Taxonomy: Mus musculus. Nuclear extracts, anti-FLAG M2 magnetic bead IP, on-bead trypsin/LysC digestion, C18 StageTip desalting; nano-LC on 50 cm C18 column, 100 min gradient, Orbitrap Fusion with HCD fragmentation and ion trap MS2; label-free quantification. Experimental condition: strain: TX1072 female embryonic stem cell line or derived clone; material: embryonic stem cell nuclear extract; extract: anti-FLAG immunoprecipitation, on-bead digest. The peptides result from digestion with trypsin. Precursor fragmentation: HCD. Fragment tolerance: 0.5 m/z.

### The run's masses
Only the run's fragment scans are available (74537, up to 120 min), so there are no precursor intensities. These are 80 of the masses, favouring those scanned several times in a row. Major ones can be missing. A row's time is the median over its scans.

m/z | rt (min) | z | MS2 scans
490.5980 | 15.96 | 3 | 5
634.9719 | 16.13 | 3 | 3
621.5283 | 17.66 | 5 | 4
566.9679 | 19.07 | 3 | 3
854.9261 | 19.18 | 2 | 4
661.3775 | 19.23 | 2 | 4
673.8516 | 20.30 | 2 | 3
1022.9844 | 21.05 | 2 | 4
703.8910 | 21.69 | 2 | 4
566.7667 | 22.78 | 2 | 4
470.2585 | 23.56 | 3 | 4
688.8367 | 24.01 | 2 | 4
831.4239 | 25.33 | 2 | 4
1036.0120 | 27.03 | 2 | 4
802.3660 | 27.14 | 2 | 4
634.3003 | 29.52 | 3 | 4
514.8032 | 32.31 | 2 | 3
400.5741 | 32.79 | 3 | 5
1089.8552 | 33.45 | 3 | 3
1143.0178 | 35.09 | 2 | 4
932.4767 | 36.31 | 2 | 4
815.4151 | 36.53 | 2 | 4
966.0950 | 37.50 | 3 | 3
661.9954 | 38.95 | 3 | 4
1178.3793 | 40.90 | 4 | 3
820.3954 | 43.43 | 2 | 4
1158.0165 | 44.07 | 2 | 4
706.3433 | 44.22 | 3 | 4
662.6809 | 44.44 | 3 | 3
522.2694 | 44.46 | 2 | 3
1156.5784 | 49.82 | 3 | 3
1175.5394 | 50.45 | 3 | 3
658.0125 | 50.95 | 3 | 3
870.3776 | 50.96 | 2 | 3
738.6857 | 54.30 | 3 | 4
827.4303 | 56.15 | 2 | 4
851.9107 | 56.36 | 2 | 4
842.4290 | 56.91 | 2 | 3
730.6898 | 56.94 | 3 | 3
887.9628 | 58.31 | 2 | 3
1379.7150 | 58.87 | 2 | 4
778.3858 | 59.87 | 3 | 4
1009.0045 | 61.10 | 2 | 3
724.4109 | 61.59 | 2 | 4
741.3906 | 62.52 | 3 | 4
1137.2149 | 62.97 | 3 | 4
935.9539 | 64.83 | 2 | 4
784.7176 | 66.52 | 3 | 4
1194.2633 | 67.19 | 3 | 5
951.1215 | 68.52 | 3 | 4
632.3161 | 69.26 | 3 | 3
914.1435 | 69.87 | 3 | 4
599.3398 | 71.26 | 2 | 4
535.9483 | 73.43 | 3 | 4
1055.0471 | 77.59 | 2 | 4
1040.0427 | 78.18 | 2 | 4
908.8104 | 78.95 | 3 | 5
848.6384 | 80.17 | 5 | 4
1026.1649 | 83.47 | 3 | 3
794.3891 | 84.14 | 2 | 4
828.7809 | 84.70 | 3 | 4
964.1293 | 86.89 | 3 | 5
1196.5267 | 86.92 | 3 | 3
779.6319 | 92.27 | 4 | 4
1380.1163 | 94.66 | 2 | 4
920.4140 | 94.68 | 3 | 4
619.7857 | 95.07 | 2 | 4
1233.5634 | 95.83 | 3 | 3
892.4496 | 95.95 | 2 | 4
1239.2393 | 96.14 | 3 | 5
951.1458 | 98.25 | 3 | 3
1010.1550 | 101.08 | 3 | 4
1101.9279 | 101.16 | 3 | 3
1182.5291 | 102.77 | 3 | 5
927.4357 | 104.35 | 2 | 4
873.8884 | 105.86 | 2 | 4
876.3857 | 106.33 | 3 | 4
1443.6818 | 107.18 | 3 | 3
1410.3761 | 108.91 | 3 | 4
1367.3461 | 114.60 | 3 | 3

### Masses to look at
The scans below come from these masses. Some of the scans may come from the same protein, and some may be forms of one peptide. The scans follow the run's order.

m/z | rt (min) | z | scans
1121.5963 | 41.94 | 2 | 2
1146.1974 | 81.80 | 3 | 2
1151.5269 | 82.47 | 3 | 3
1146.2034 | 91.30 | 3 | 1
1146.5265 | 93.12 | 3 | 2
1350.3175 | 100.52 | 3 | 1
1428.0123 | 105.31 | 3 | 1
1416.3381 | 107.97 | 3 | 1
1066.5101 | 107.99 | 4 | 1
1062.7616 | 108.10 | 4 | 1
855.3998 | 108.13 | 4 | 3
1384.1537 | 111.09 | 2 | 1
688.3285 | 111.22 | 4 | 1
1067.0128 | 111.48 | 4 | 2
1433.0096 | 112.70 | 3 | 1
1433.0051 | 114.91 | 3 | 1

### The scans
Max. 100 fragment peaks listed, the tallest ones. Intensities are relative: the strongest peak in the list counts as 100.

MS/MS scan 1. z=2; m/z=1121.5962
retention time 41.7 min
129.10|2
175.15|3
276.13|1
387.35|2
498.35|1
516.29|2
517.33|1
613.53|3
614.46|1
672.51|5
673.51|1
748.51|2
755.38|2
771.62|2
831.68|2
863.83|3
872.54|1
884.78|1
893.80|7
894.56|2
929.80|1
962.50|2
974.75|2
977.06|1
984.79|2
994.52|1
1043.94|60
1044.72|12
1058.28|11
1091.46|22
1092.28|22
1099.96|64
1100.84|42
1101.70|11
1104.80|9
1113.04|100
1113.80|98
Top hit: ILTERGYSFTTTAEREIVR
Probability: 90%
Peaks accounted for:
y1	175.15
y3	387.35
y5	672.51
y7	872.54
y15(2+)	893.80
b5	613.53
precursor-H2O(2+)	1113.04
b5 13C	614.46
y5 13C	673.51

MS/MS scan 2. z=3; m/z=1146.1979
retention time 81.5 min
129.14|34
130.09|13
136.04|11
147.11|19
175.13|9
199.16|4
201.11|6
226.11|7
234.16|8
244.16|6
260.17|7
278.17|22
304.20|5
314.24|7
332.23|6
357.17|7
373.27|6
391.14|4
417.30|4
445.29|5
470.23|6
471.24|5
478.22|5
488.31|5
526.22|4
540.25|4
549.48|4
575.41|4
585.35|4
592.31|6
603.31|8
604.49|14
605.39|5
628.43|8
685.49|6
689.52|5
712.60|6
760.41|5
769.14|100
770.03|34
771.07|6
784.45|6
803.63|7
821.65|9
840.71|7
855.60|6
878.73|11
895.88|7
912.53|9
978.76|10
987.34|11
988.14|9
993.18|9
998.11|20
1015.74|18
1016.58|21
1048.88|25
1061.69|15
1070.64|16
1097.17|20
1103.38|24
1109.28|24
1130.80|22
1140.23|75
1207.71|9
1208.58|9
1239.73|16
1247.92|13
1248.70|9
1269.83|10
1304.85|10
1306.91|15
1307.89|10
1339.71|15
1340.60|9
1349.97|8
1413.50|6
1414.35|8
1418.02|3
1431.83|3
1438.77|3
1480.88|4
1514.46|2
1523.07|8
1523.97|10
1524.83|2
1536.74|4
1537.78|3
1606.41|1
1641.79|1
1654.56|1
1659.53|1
Top hit: FRCPEALFQPSFLGM[Oxidation]ESCGIHETTFNSIMK
Probability: 99%
Peaks accounted for:
y1	147.11
y2	278.17
y3	391.14
y4	478.22
y5	592.31
y9	1070.64
y10	1207.71
y10(2+)	604.49
y12(2+)	689.52
y14(2+)	784.45
b2	304.20
b12(2+)	712.60
b13	1536.74
b13(2+)	769.14
b26(3+)	987.34
b27(2+)	1523.97
y1-H2O	129.14
y2-H2O	260.17
y3-H2O	373.27
b22-H2O(2+)	1239.73
y26(3+) or b17(2+)	978.76
precursor-H2O(3+)	1140.23
b13 13C	1537.78

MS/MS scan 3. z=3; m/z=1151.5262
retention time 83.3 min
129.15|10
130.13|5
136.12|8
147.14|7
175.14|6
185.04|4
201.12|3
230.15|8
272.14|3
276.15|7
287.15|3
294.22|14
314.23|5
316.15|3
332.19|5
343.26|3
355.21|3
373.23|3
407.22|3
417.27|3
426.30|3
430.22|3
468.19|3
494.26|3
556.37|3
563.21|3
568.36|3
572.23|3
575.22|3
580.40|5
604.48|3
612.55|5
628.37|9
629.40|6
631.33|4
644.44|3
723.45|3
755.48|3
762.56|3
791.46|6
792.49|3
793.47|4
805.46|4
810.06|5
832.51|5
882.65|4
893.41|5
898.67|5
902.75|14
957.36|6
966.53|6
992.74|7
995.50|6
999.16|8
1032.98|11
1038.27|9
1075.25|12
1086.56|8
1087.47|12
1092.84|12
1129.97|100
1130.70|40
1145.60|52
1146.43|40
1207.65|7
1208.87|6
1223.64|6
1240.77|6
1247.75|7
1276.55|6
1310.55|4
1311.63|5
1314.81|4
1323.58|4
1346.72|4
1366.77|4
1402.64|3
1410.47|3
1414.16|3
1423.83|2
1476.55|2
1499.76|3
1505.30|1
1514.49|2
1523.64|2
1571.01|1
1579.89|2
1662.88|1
Top hit: not identified

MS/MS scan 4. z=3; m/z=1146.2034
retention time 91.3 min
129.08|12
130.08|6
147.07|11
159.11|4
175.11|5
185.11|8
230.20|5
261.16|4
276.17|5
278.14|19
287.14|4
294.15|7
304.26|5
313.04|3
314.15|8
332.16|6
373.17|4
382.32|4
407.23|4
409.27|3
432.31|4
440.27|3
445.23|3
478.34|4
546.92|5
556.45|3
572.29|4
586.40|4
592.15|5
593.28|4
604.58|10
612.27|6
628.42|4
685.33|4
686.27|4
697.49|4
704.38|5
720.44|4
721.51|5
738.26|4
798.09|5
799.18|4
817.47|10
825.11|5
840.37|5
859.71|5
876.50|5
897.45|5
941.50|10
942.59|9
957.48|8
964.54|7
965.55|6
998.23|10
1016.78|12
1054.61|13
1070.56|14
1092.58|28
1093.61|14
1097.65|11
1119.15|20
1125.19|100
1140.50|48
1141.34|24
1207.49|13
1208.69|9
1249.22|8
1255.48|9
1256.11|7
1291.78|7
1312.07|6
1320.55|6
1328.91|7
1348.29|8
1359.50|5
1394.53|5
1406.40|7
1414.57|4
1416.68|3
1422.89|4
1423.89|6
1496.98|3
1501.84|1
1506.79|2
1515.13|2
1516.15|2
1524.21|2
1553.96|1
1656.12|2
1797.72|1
The same precursor as scan 2, but 10 min later. The peaks in common include scan 2's b2, y1, y2, y4, y9, y10 and y10(2+).
Top hit: FRCPEALFQPSFLGM[Oxidation]ESCGIHETTFNSIMK
Probability: 99%
Peaks accounted for:
y1	147.07
y2	278.14
y4	478.34
y8	941.50
y9	1070.56
y10	1207.49
y10(2+)	604.58
y11	1320.55
b2	304.26
b3	407.23
b6	704.38
b7	817.47
b7(2+)	409.27
b8	964.54
b9	1092.58
b9(2+)	546.92
y1-H2O	129.08
y2-NH3	261.16
y3-H2O	373.17
b2-NH3	287.14
a2	276.17
b29(3+) or y29(3+)	1097.65
precursor-H2O(3+)	1140.50
b9 13C	1093.61
y10 13C	1208.69

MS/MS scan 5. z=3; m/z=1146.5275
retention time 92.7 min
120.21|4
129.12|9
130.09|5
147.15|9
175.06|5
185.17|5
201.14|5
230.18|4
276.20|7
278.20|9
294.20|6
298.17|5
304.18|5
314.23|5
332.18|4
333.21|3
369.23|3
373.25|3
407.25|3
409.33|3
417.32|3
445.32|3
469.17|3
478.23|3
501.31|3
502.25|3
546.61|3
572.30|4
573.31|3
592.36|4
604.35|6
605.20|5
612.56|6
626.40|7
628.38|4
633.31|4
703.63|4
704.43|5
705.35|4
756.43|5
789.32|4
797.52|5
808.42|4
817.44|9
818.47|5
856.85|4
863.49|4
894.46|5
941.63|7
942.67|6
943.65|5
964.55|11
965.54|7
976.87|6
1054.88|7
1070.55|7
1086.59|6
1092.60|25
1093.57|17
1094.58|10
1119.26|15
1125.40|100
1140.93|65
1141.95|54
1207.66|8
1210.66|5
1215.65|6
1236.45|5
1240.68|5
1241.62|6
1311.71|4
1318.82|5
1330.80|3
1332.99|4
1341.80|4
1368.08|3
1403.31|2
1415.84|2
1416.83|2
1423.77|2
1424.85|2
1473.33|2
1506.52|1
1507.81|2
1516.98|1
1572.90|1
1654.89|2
Compared with scan 4, this peptide measures about 0.97 Da heavier. The peaks in common include scan 4's b8, y1, y2, y4, y8, y9, y10 and y10(2+).
Top hit: FRCPEALFQ[Deamidated]PSFLGM[Oxidation]ESCGIHETTFNSIMK
Probability: 95%
Peaks accounted for:
y1	147.15
y2	278.20
y4	478.23
y5	592.36
y8	941.63
y9	1070.55
y10	1207.66
y10(2+)	604.35
b2	304.18
b3	407.25
b5	633.31
b6	704.43
b7	817.44
b7(2+)	409.33
b8	964.55
b12	1424.85
b25(2+)	1423.77
y1-H2O	129.12
y3-H2O	373.25
a2	276.20
precursor-H2O(3+)	1140.93
b7 13C	818.47
b8 13C	965.54

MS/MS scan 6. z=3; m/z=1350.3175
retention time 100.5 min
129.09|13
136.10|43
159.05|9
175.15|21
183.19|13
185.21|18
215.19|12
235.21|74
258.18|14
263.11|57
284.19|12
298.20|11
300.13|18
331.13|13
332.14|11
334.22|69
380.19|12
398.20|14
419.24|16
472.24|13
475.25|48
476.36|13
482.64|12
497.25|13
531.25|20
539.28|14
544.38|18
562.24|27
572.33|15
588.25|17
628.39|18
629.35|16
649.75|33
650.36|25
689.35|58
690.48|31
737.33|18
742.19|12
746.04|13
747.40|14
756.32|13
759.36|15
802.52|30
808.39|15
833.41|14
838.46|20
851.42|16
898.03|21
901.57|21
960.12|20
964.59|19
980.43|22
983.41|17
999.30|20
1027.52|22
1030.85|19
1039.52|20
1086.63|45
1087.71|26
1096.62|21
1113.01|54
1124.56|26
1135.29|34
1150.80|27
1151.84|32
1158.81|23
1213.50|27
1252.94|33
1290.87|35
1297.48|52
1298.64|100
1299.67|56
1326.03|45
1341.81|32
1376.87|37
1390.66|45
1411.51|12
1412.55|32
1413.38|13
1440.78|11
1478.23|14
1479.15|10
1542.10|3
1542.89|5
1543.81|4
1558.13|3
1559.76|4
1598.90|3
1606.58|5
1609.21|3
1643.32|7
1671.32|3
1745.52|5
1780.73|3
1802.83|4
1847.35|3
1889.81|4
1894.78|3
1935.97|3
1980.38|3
Top hit: YVALDFEQEMATAASSSSLEKSYELPDGQVITIGNER
Probability: 99%
Peaks accounted for:
y1	175.15
y4	475.25
y5	588.25
y6	689.35
y7	802.52
y8	901.57
y10	1086.63
y12	1298.64
y17(2+)	960.12
y20(2+)	1124.56
y22(3+)	808.39
y24(2+)	1290.87
y25(2+)	1326.03
y26(2+)	1376.87
y27(2+)	1412.55
y29(2+)	1542.10
y30(2+)	1606.58
b2	263.11
b3	334.22
b5	562.24
b7	838.46
b11	1297.48
a2	235.21
a4	419.24
y12(2+) or b11(2+)	649.75
imm. Y	136.10
y4 13C	476.36
y6 13C	690.48
y10 13C	1087.71
y12 13C	1299.67

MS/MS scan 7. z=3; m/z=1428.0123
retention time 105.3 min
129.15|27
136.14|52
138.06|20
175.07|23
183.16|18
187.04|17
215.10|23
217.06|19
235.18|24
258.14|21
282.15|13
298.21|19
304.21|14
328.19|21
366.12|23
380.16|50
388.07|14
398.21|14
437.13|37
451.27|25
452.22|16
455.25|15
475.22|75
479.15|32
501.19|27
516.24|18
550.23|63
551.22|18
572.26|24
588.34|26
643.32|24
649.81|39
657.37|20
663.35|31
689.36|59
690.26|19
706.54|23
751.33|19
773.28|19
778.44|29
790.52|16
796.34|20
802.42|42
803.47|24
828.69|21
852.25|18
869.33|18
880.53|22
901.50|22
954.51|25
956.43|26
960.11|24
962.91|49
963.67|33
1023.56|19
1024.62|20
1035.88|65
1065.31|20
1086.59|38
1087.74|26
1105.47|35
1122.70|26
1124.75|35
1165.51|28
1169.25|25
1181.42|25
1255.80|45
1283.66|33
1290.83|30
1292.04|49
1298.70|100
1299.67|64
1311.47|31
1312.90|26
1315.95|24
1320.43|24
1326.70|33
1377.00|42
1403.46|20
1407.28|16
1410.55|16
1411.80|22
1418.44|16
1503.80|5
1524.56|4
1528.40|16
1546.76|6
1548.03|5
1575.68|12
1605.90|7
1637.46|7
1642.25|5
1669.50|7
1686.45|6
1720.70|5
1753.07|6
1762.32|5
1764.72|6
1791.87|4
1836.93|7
Top hit: LCYVALDFEQEM[Oxidation]ATAASSSSLEKSYELPDGQVITIGNER as its M+1 isotope
Probability: 75%
Peaks accounted for:
y1	175.07
y2	304.21
y4	475.22
y5	588.34
y6	689.36
y7	802.42
y8	901.50
y10	1086.59
y12	1298.70
y12(2+)	649.81
y13	1411.80
y13(2+)	706.54
y17(2+)	960.11
y18(2+)	1024.62
y20(2+)	1124.75
y24(2+)	1290.83
y26(2+)	1377.00
b2	217.06
b3	380.16
b4	479.15
b5	550.23
b6	663.35
b7	778.44
b11	1311.47
b10-NH3	1165.51
a4 or y8(2+)	451.27
imm. Y	136.14
b5 13C	551.22
y6 13C	690.26
y7 13C	803.47
y10 13C	1087.74
y12 13C	1299.67

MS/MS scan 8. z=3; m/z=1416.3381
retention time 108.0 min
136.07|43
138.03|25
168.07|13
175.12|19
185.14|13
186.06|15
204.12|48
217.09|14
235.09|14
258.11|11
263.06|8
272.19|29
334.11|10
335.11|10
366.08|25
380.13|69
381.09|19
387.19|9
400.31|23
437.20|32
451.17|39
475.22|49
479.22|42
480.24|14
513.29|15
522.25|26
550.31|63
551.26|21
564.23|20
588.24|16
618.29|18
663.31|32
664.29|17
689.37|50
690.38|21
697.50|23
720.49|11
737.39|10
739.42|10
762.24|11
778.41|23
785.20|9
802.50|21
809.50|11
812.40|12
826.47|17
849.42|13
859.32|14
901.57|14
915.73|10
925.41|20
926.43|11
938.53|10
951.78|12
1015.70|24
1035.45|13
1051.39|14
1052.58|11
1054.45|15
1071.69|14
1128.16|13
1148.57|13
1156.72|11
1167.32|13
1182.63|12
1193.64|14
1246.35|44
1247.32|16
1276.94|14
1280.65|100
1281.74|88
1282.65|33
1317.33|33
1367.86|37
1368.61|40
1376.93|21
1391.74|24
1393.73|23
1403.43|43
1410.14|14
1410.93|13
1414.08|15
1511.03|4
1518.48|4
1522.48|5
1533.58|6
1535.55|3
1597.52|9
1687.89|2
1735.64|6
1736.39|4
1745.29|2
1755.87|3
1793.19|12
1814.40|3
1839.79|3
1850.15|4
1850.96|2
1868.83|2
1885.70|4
Compared with scan 6, this peptide measures about 198.06 Da heavier. Shared peaks include that scan's y1, y4, y5, y6, y7 and y8.
Top hit: LCYVALDFEQEMATAASSSSLEKSYELPD[Dehydrated]GQVITIGNER
Probability: 85%
Peaks accounted for:
y1	175.12
y4	475.22
y5	588.24
y6	689.37
y7	802.50
y8	901.57
y12	1280.65
y13	1393.73
y13(2+)	697.50
y18(2+)	1015.70
y23(2+)	1246.35
y25(2+)	1317.33
y26(2+)	1367.86
y27(2+)	1403.43
y29(2+)	1533.58
y30(2+)	1597.52
y32(2+)	1735.64
y33(2+)	1793.19
b2	217.09
b3	380.13
b4	479.22
b5	550.31
b6	663.31
b7	778.41
b8	925.41
b9	1054.45
b10	1182.63
y16-NH3	1755.87
y22-H2O(2+)	1193.64
a5	522.25
y8(2+) or a4	451.17
imm. Y	136.07
b3 13C	381.09
b4 13C	480.24
b5 13C	551.26
b6 13C	664.29
y6 13C	690.38
b8 13C	926.43

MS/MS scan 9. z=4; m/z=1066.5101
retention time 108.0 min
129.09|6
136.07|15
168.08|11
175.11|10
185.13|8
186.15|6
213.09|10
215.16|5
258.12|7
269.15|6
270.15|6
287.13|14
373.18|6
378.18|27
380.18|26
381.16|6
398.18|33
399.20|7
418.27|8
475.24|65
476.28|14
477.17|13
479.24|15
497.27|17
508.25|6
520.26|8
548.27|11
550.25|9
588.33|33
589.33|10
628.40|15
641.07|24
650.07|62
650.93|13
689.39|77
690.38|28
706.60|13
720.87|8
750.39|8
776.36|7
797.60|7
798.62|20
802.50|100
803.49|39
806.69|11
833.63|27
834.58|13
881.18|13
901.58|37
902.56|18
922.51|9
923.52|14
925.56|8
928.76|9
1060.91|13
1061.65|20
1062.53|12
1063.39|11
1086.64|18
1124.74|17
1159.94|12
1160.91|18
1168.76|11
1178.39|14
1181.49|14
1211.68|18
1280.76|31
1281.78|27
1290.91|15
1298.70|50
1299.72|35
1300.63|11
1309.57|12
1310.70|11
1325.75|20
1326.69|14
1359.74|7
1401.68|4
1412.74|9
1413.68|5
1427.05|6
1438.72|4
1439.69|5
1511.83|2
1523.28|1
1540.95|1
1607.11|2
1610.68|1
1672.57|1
Top hit: LCYVALDFEQE[Dehydrated]M[Oxidation]ATAASSSSLEKSYELPDGQVITIGNER
Probability: 35%
Not ruled out: LCYVALDFE[Dehydrated]QEM[Oxidation]ATAASSSSLEKSYELPDGQVITIGNER (30%); LCYVALD[Dehydrated]FEQEM[Oxidation]ATAASSSSLEKSYELPDGQVITIGNER (10%); LCYVALDFEQEM[Oxidation]AT[Dehydrated]AASSSSLEKSYELPDGQVITIGNER (10%)
Same sequence; the site is what is uncertain.
Peaks accounted for (best match):
y1	175.11
y3	418.27
y4	475.24
y5	588.33
y6	689.39
y7	802.50
y8	901.58
y10	1086.64
y12	1298.70
y12(2+)	650.07
y13(2+)	706.60
y14	1540.95
y20(2+)	1124.74
y22(2+)	1211.68
y24(2+)	1290.91
b3	380.18
b4	479.24
b5	550.25
b8	925.56
b13	1511.83
b24(2+)	1280.76
b26(2+)	1427.05
y2-NH3	287.13
a7 or y20(3+)	750.39
imm. Y	136.07
b3 13C	381.16
y4 13C	476.28
y5 13C	589.33
y6 13C	690.38
y7 13C	803.49
y8 13C	902.56
y12 13C	1299.72

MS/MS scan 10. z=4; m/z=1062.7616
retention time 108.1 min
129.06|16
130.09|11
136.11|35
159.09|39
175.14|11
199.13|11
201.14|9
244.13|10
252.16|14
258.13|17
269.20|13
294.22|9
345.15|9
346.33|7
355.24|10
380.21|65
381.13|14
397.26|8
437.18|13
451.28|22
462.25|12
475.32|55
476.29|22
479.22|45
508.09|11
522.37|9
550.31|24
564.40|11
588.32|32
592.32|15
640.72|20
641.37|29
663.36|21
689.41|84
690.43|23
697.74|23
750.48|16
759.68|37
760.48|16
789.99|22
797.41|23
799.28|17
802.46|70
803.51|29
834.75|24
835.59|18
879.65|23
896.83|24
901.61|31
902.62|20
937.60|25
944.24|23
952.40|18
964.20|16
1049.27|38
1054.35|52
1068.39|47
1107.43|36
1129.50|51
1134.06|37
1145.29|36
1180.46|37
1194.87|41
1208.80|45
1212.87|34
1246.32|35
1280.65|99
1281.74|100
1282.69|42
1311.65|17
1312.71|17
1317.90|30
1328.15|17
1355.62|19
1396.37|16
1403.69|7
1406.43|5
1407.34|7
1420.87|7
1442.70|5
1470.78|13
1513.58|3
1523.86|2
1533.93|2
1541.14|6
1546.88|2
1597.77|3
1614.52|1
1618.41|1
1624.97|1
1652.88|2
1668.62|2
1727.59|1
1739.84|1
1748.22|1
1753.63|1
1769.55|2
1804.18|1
Top hit: none found

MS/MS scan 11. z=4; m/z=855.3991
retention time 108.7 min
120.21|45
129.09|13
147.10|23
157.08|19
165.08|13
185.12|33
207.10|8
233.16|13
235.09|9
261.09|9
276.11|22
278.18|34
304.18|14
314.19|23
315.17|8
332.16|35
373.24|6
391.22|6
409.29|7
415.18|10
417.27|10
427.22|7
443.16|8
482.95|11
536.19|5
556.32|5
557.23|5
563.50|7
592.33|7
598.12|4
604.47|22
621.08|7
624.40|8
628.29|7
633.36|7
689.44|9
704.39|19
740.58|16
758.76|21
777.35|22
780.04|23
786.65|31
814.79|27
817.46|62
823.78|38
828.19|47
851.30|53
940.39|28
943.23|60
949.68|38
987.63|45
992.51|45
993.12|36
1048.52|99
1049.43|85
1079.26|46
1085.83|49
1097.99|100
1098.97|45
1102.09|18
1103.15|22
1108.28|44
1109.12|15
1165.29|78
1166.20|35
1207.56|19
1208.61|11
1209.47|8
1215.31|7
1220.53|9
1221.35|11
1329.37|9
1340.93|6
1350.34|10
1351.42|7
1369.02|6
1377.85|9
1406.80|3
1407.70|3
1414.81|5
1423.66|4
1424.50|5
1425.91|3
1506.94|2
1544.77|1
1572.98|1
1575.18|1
Top hit: FRCPEALFQPSFLGM[Oxidation]E[Dehydrated]SCGIHETTFNSIMK
Probability: 40%
Not ruled out: FRCPEALFQPSFLGM[Oxidation]ES[Dehydrated]CGIHETTFNSIMK (30%); FRCPEALFQPS[Dehydrated]FLGM[Oxidation]ESCGIHETTFNSIMK (10%)
Same sequence; the site is what is uncertain.
Peaks accounted for (best match):
y1	147.10
y2	278.18
y3	391.22
y5	592.33
y10	1207.56
y10(2+)	604.47
y12	1377.85
y12(2+)	689.44
y17(3+)	628.29
b2	304.18
b5	633.36
b6	704.39
b7	817.46
b7(2+)	409.29
b8(2+)	482.95
b12	1423.66
b24(2+)	1340.93
b25(3+)	943.23
y1-H2O	129.09
y2-NH3	261.09
y3-H2O	373.24
b12-NH3	1406.80
a2	276.11
imm. F	120.21
y10 13C	1208.61
b12-NH3 13C	1407.70

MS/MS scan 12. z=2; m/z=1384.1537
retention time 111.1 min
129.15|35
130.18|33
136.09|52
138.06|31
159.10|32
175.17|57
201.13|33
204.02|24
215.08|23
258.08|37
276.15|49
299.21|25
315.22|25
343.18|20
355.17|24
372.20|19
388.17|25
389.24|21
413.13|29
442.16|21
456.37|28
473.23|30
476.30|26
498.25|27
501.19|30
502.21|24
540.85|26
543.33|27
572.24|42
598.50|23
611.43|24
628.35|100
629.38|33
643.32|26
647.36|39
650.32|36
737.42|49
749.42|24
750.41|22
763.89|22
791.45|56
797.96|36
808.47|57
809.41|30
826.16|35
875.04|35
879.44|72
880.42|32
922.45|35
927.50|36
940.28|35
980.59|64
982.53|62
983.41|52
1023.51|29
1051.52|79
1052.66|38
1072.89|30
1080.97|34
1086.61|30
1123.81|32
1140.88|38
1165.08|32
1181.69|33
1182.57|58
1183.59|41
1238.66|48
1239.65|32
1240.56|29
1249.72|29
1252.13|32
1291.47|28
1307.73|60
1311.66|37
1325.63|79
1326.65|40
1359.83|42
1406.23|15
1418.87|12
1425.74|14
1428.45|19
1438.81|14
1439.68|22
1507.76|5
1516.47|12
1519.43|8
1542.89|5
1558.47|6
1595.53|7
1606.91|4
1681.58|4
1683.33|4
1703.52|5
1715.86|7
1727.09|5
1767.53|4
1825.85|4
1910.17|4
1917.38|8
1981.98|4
Top hit: EKLCYVALDFEQEM[Oxidation]ATAASSSSLEK as its M+1 isotope
Probability: 90%
Not ruled out: KELCYVALDFEQEM[Oxidation]ATAASSSSLEK as its M+1 isotope (5%)
These differ by one swap of neighbours.
Peaks accounted for (best match):
y2	276.15
y3	389.24
y4	476.30
y6	650.32
y7	737.42
y8	808.47
y9	879.44
y11	1051.52
b2	258.08
b10	1182.57
b11	1311.66
b12	1439.68
b14	1715.86
y1-H2O	129.15
y3-NH3	372.20
b4-H2O	456.37
a3	343.18
y10 or y18(2+)	980.59
imm. Y	136.09
y8 13C	809.41
y9 13C	880.42
y11 13C	1052.66
b10 13C	1183.59

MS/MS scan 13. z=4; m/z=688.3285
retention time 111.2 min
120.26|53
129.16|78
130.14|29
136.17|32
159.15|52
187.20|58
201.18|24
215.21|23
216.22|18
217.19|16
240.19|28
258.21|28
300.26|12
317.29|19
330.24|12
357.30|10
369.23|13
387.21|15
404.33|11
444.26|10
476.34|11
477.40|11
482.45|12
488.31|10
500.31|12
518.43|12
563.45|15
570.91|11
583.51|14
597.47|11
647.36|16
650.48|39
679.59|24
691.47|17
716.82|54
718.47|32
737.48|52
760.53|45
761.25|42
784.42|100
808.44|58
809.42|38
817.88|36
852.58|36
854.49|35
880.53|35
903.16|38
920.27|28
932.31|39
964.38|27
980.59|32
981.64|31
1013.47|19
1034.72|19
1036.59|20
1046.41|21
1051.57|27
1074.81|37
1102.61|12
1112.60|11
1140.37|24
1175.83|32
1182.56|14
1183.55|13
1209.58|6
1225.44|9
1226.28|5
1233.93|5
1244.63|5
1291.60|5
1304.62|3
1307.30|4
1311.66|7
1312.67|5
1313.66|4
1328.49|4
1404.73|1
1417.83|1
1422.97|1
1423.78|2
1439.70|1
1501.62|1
Top hit: EKLCYVALDFEQEMATAASSSSLEK
Probability: 98%
Peaks accounted for:
y4	476.34
y5	563.45
y6	650.48
y7	737.48
y8	808.44
y10	980.59
y11	1051.57
b2	258.21
b7(2+)	404.33
b9(2+)	518.43
y1-H2O	129.16
b2-H2O	240.19
b6-H2O	718.47
y13-H2O(2+) or b11-H2O(2+)	647.36
y12 or b10	1182.56
imm. F	120.26
imm. Y	136.17
y8 13C	809.42

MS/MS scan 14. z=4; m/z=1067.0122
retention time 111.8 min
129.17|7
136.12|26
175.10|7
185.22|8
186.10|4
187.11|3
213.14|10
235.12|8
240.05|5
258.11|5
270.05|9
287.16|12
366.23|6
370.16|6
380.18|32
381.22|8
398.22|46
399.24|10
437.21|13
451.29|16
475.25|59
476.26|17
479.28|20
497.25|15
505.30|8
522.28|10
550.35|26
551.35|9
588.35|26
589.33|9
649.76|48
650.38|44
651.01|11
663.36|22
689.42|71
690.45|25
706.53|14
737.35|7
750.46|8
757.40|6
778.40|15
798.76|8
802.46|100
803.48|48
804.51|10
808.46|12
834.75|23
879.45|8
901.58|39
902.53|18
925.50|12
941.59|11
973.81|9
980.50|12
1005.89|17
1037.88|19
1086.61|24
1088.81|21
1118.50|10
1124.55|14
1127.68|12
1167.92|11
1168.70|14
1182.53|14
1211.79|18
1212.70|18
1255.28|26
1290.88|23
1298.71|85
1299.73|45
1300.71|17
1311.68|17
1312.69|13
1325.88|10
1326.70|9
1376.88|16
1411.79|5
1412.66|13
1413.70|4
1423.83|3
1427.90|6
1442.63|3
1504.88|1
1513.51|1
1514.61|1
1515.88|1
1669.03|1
Compared with scan 8, this peptide measures about 18.03 Da heavier. Shared peaks include that scan's b8, b10, y1, y4, y5, y6, y7 and y8. Moved by the same mass, divided by the ion's charge: scan 8's y12 to 1298.71, y13 to 1411.79, y13(2+) to 706.53, y23(2+) to 1255.28, y26(2+) to 1376.88.
Top hit: LCYVALDFEQEMATAASSSSLEKSYELPDGQVITIGNER
Probability: 99%
Peaks accounted for:
y1	175.10
y4	475.25
y5	588.35
y6	689.42
y7	802.46
y8	901.58
y10	1086.61
y12	1298.71
y12(2+)	649.76
y13	1411.79
y13(2+)	706.53
y20(2+)	1124.55
y22(2+)	1211.79
y23(2+)	1255.28
y24(2+)	1290.88
y26(2+)	1376.88
y27(2+)	1412.66
b3	380.18
b4	479.28
b5	550.35
b6	663.36
b7	778.40
b8	925.50
b10	1182.53
b11	1311.68
b12	1442.63
b13(2+)	757.40
b26(2+)	1427.90
y2-NH3	287.16
a5	522.28
a4 or y8(2+)	451.29
imm. Y	136.12
b3 13C	381.22
y4 13C	476.26
b5 13C	551.35
y5 13C	589.33
y6 13C	690.45
y7 13C	803.48
y8 13C	902.53
y12 13C	1299.73
b11 13C	1312.69

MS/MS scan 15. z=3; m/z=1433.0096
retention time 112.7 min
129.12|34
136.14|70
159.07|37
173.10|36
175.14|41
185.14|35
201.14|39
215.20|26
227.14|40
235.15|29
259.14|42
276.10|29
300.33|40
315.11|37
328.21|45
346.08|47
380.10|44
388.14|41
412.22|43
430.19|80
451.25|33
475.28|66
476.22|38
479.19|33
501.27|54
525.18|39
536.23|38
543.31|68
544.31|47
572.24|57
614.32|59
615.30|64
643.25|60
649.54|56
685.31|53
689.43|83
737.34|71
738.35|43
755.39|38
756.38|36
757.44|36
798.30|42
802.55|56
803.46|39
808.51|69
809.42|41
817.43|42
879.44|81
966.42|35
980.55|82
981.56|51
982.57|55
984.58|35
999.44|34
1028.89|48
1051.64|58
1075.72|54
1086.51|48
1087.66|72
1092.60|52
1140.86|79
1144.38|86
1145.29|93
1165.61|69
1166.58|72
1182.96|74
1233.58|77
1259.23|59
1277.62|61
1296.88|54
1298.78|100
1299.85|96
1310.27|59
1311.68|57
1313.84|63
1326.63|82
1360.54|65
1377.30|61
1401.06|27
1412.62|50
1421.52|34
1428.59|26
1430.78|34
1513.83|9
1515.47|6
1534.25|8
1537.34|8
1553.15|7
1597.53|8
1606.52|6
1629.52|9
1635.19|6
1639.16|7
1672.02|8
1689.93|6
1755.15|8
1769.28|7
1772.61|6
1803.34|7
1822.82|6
Top hit: unidentified

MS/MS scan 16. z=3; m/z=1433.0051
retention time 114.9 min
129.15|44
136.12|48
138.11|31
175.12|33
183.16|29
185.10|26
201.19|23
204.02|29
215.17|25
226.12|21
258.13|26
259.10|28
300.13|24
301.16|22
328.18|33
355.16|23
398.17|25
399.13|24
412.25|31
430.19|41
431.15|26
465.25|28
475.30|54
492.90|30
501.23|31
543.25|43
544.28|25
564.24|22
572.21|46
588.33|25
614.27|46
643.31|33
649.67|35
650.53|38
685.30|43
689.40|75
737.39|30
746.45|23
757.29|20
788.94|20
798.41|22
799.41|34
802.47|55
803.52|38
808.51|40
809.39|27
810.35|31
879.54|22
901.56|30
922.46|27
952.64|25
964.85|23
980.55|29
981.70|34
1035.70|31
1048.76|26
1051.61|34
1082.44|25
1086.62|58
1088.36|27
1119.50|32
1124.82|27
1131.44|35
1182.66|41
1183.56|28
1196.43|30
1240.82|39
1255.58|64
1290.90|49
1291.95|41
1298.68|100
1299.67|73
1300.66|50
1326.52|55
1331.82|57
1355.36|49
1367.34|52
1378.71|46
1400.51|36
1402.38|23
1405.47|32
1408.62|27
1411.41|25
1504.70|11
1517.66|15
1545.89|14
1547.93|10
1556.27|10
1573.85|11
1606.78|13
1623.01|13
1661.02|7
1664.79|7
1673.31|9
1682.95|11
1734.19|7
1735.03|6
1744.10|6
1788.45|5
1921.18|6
Top hit: LC[Dioxidation]YVALDFEQEMATAASSSSLEKSYELPDGQVITIGNER
Probability: 40%
Peaks accounted for:
y1	175.12
y4	475.30
y5	588.33
y6	689.40
y7	802.47
y8	901.56
y10	1086.62
y12	1298.68
y20(2+)	1124.82
y23(2+)	1255.58
y24(2+)	1290.90
y25(2+)	1326.52
b3	412.25
b7	810.35
b5-H2O	564.24
a13	1517.66
imm. Y	136.12
y12 13C	1299.67

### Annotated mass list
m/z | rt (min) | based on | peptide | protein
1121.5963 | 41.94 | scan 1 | ILTERGYSFTTTAEREIVR | Actb (or a close relative)
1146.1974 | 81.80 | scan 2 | FRCPEALFQPSFLGM[Oxidation]ESCGIHETTFNSIMK | Actb (or a close relative)
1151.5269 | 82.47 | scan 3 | not assigned | -
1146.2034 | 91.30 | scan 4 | FRCPEALFQPSFLGM[Oxidation]ESCGIHETTFNSIMK | Actb (or a close relative)
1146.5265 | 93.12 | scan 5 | FRCPEALFQ[Deamidated]PSFLGM[Oxidation]ESCGIHETTFNSIMK | Actb (or a close relative)
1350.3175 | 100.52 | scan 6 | YVALDFEQEMATAASSSSLEKSYELPDGQVITIGNER | Actb (or a close relative)
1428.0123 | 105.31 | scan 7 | LCYVALDFEQEM[Oxidation]ATAASSSSLEKSYELPDGQVITIGNER as its M+1 isotope (uncertain) | Actb (or a close relative), if the peptide is right
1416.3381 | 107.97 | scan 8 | LCYVALDFEQEMATAASSSSLEKSYELPD[Dehydrated]GQVITIGNER | Actb (or a close relative)
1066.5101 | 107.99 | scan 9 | LCYVALDFEQE[Dehydrated]M[Oxidation]ATAASSSSLEKSYELPDGQVITIGNER (site uncertain) | Actb (or a close relative)
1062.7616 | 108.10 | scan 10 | not assigned | -
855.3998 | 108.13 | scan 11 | FRCPEALFQPSFLGM[Oxidation]E[Dehydrated]SCGIHETTFNSIMK (site uncertain) | Actb (or a close relative)
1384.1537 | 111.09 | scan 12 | EKLCYVALDFEQEM[Oxidation]ATAASSSSLEK as its M+1 isotope | Actb (or a close relative)
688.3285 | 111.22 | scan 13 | EKLCYVALDFEQEMATAASSSSLEK | Actb (or a close relative)
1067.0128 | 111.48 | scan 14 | LCYVALDFEQEMATAASSSSLEKSYELPDGQVITIGNER | Actb (or a close relative)
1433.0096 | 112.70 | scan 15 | not assigned | -
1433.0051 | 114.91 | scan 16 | LC[Dioxidation]YVALDFEQEMATAASSSSLEKSYELPDGQVITIGNER (only a guess) | Actb (or a close relative), if the peptide is right

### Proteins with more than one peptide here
- Scans 1, 2, 4, 5, 6, 8, 9, 11, 12, 13 and 14: 5 peptides of Actin, cytoplasmic 1 (Actb, P60710). These scans cover residues 192-210 and 214-284 of its 375 residues. Each could also come from a close relative. Scans 7 and 16 may belong here too.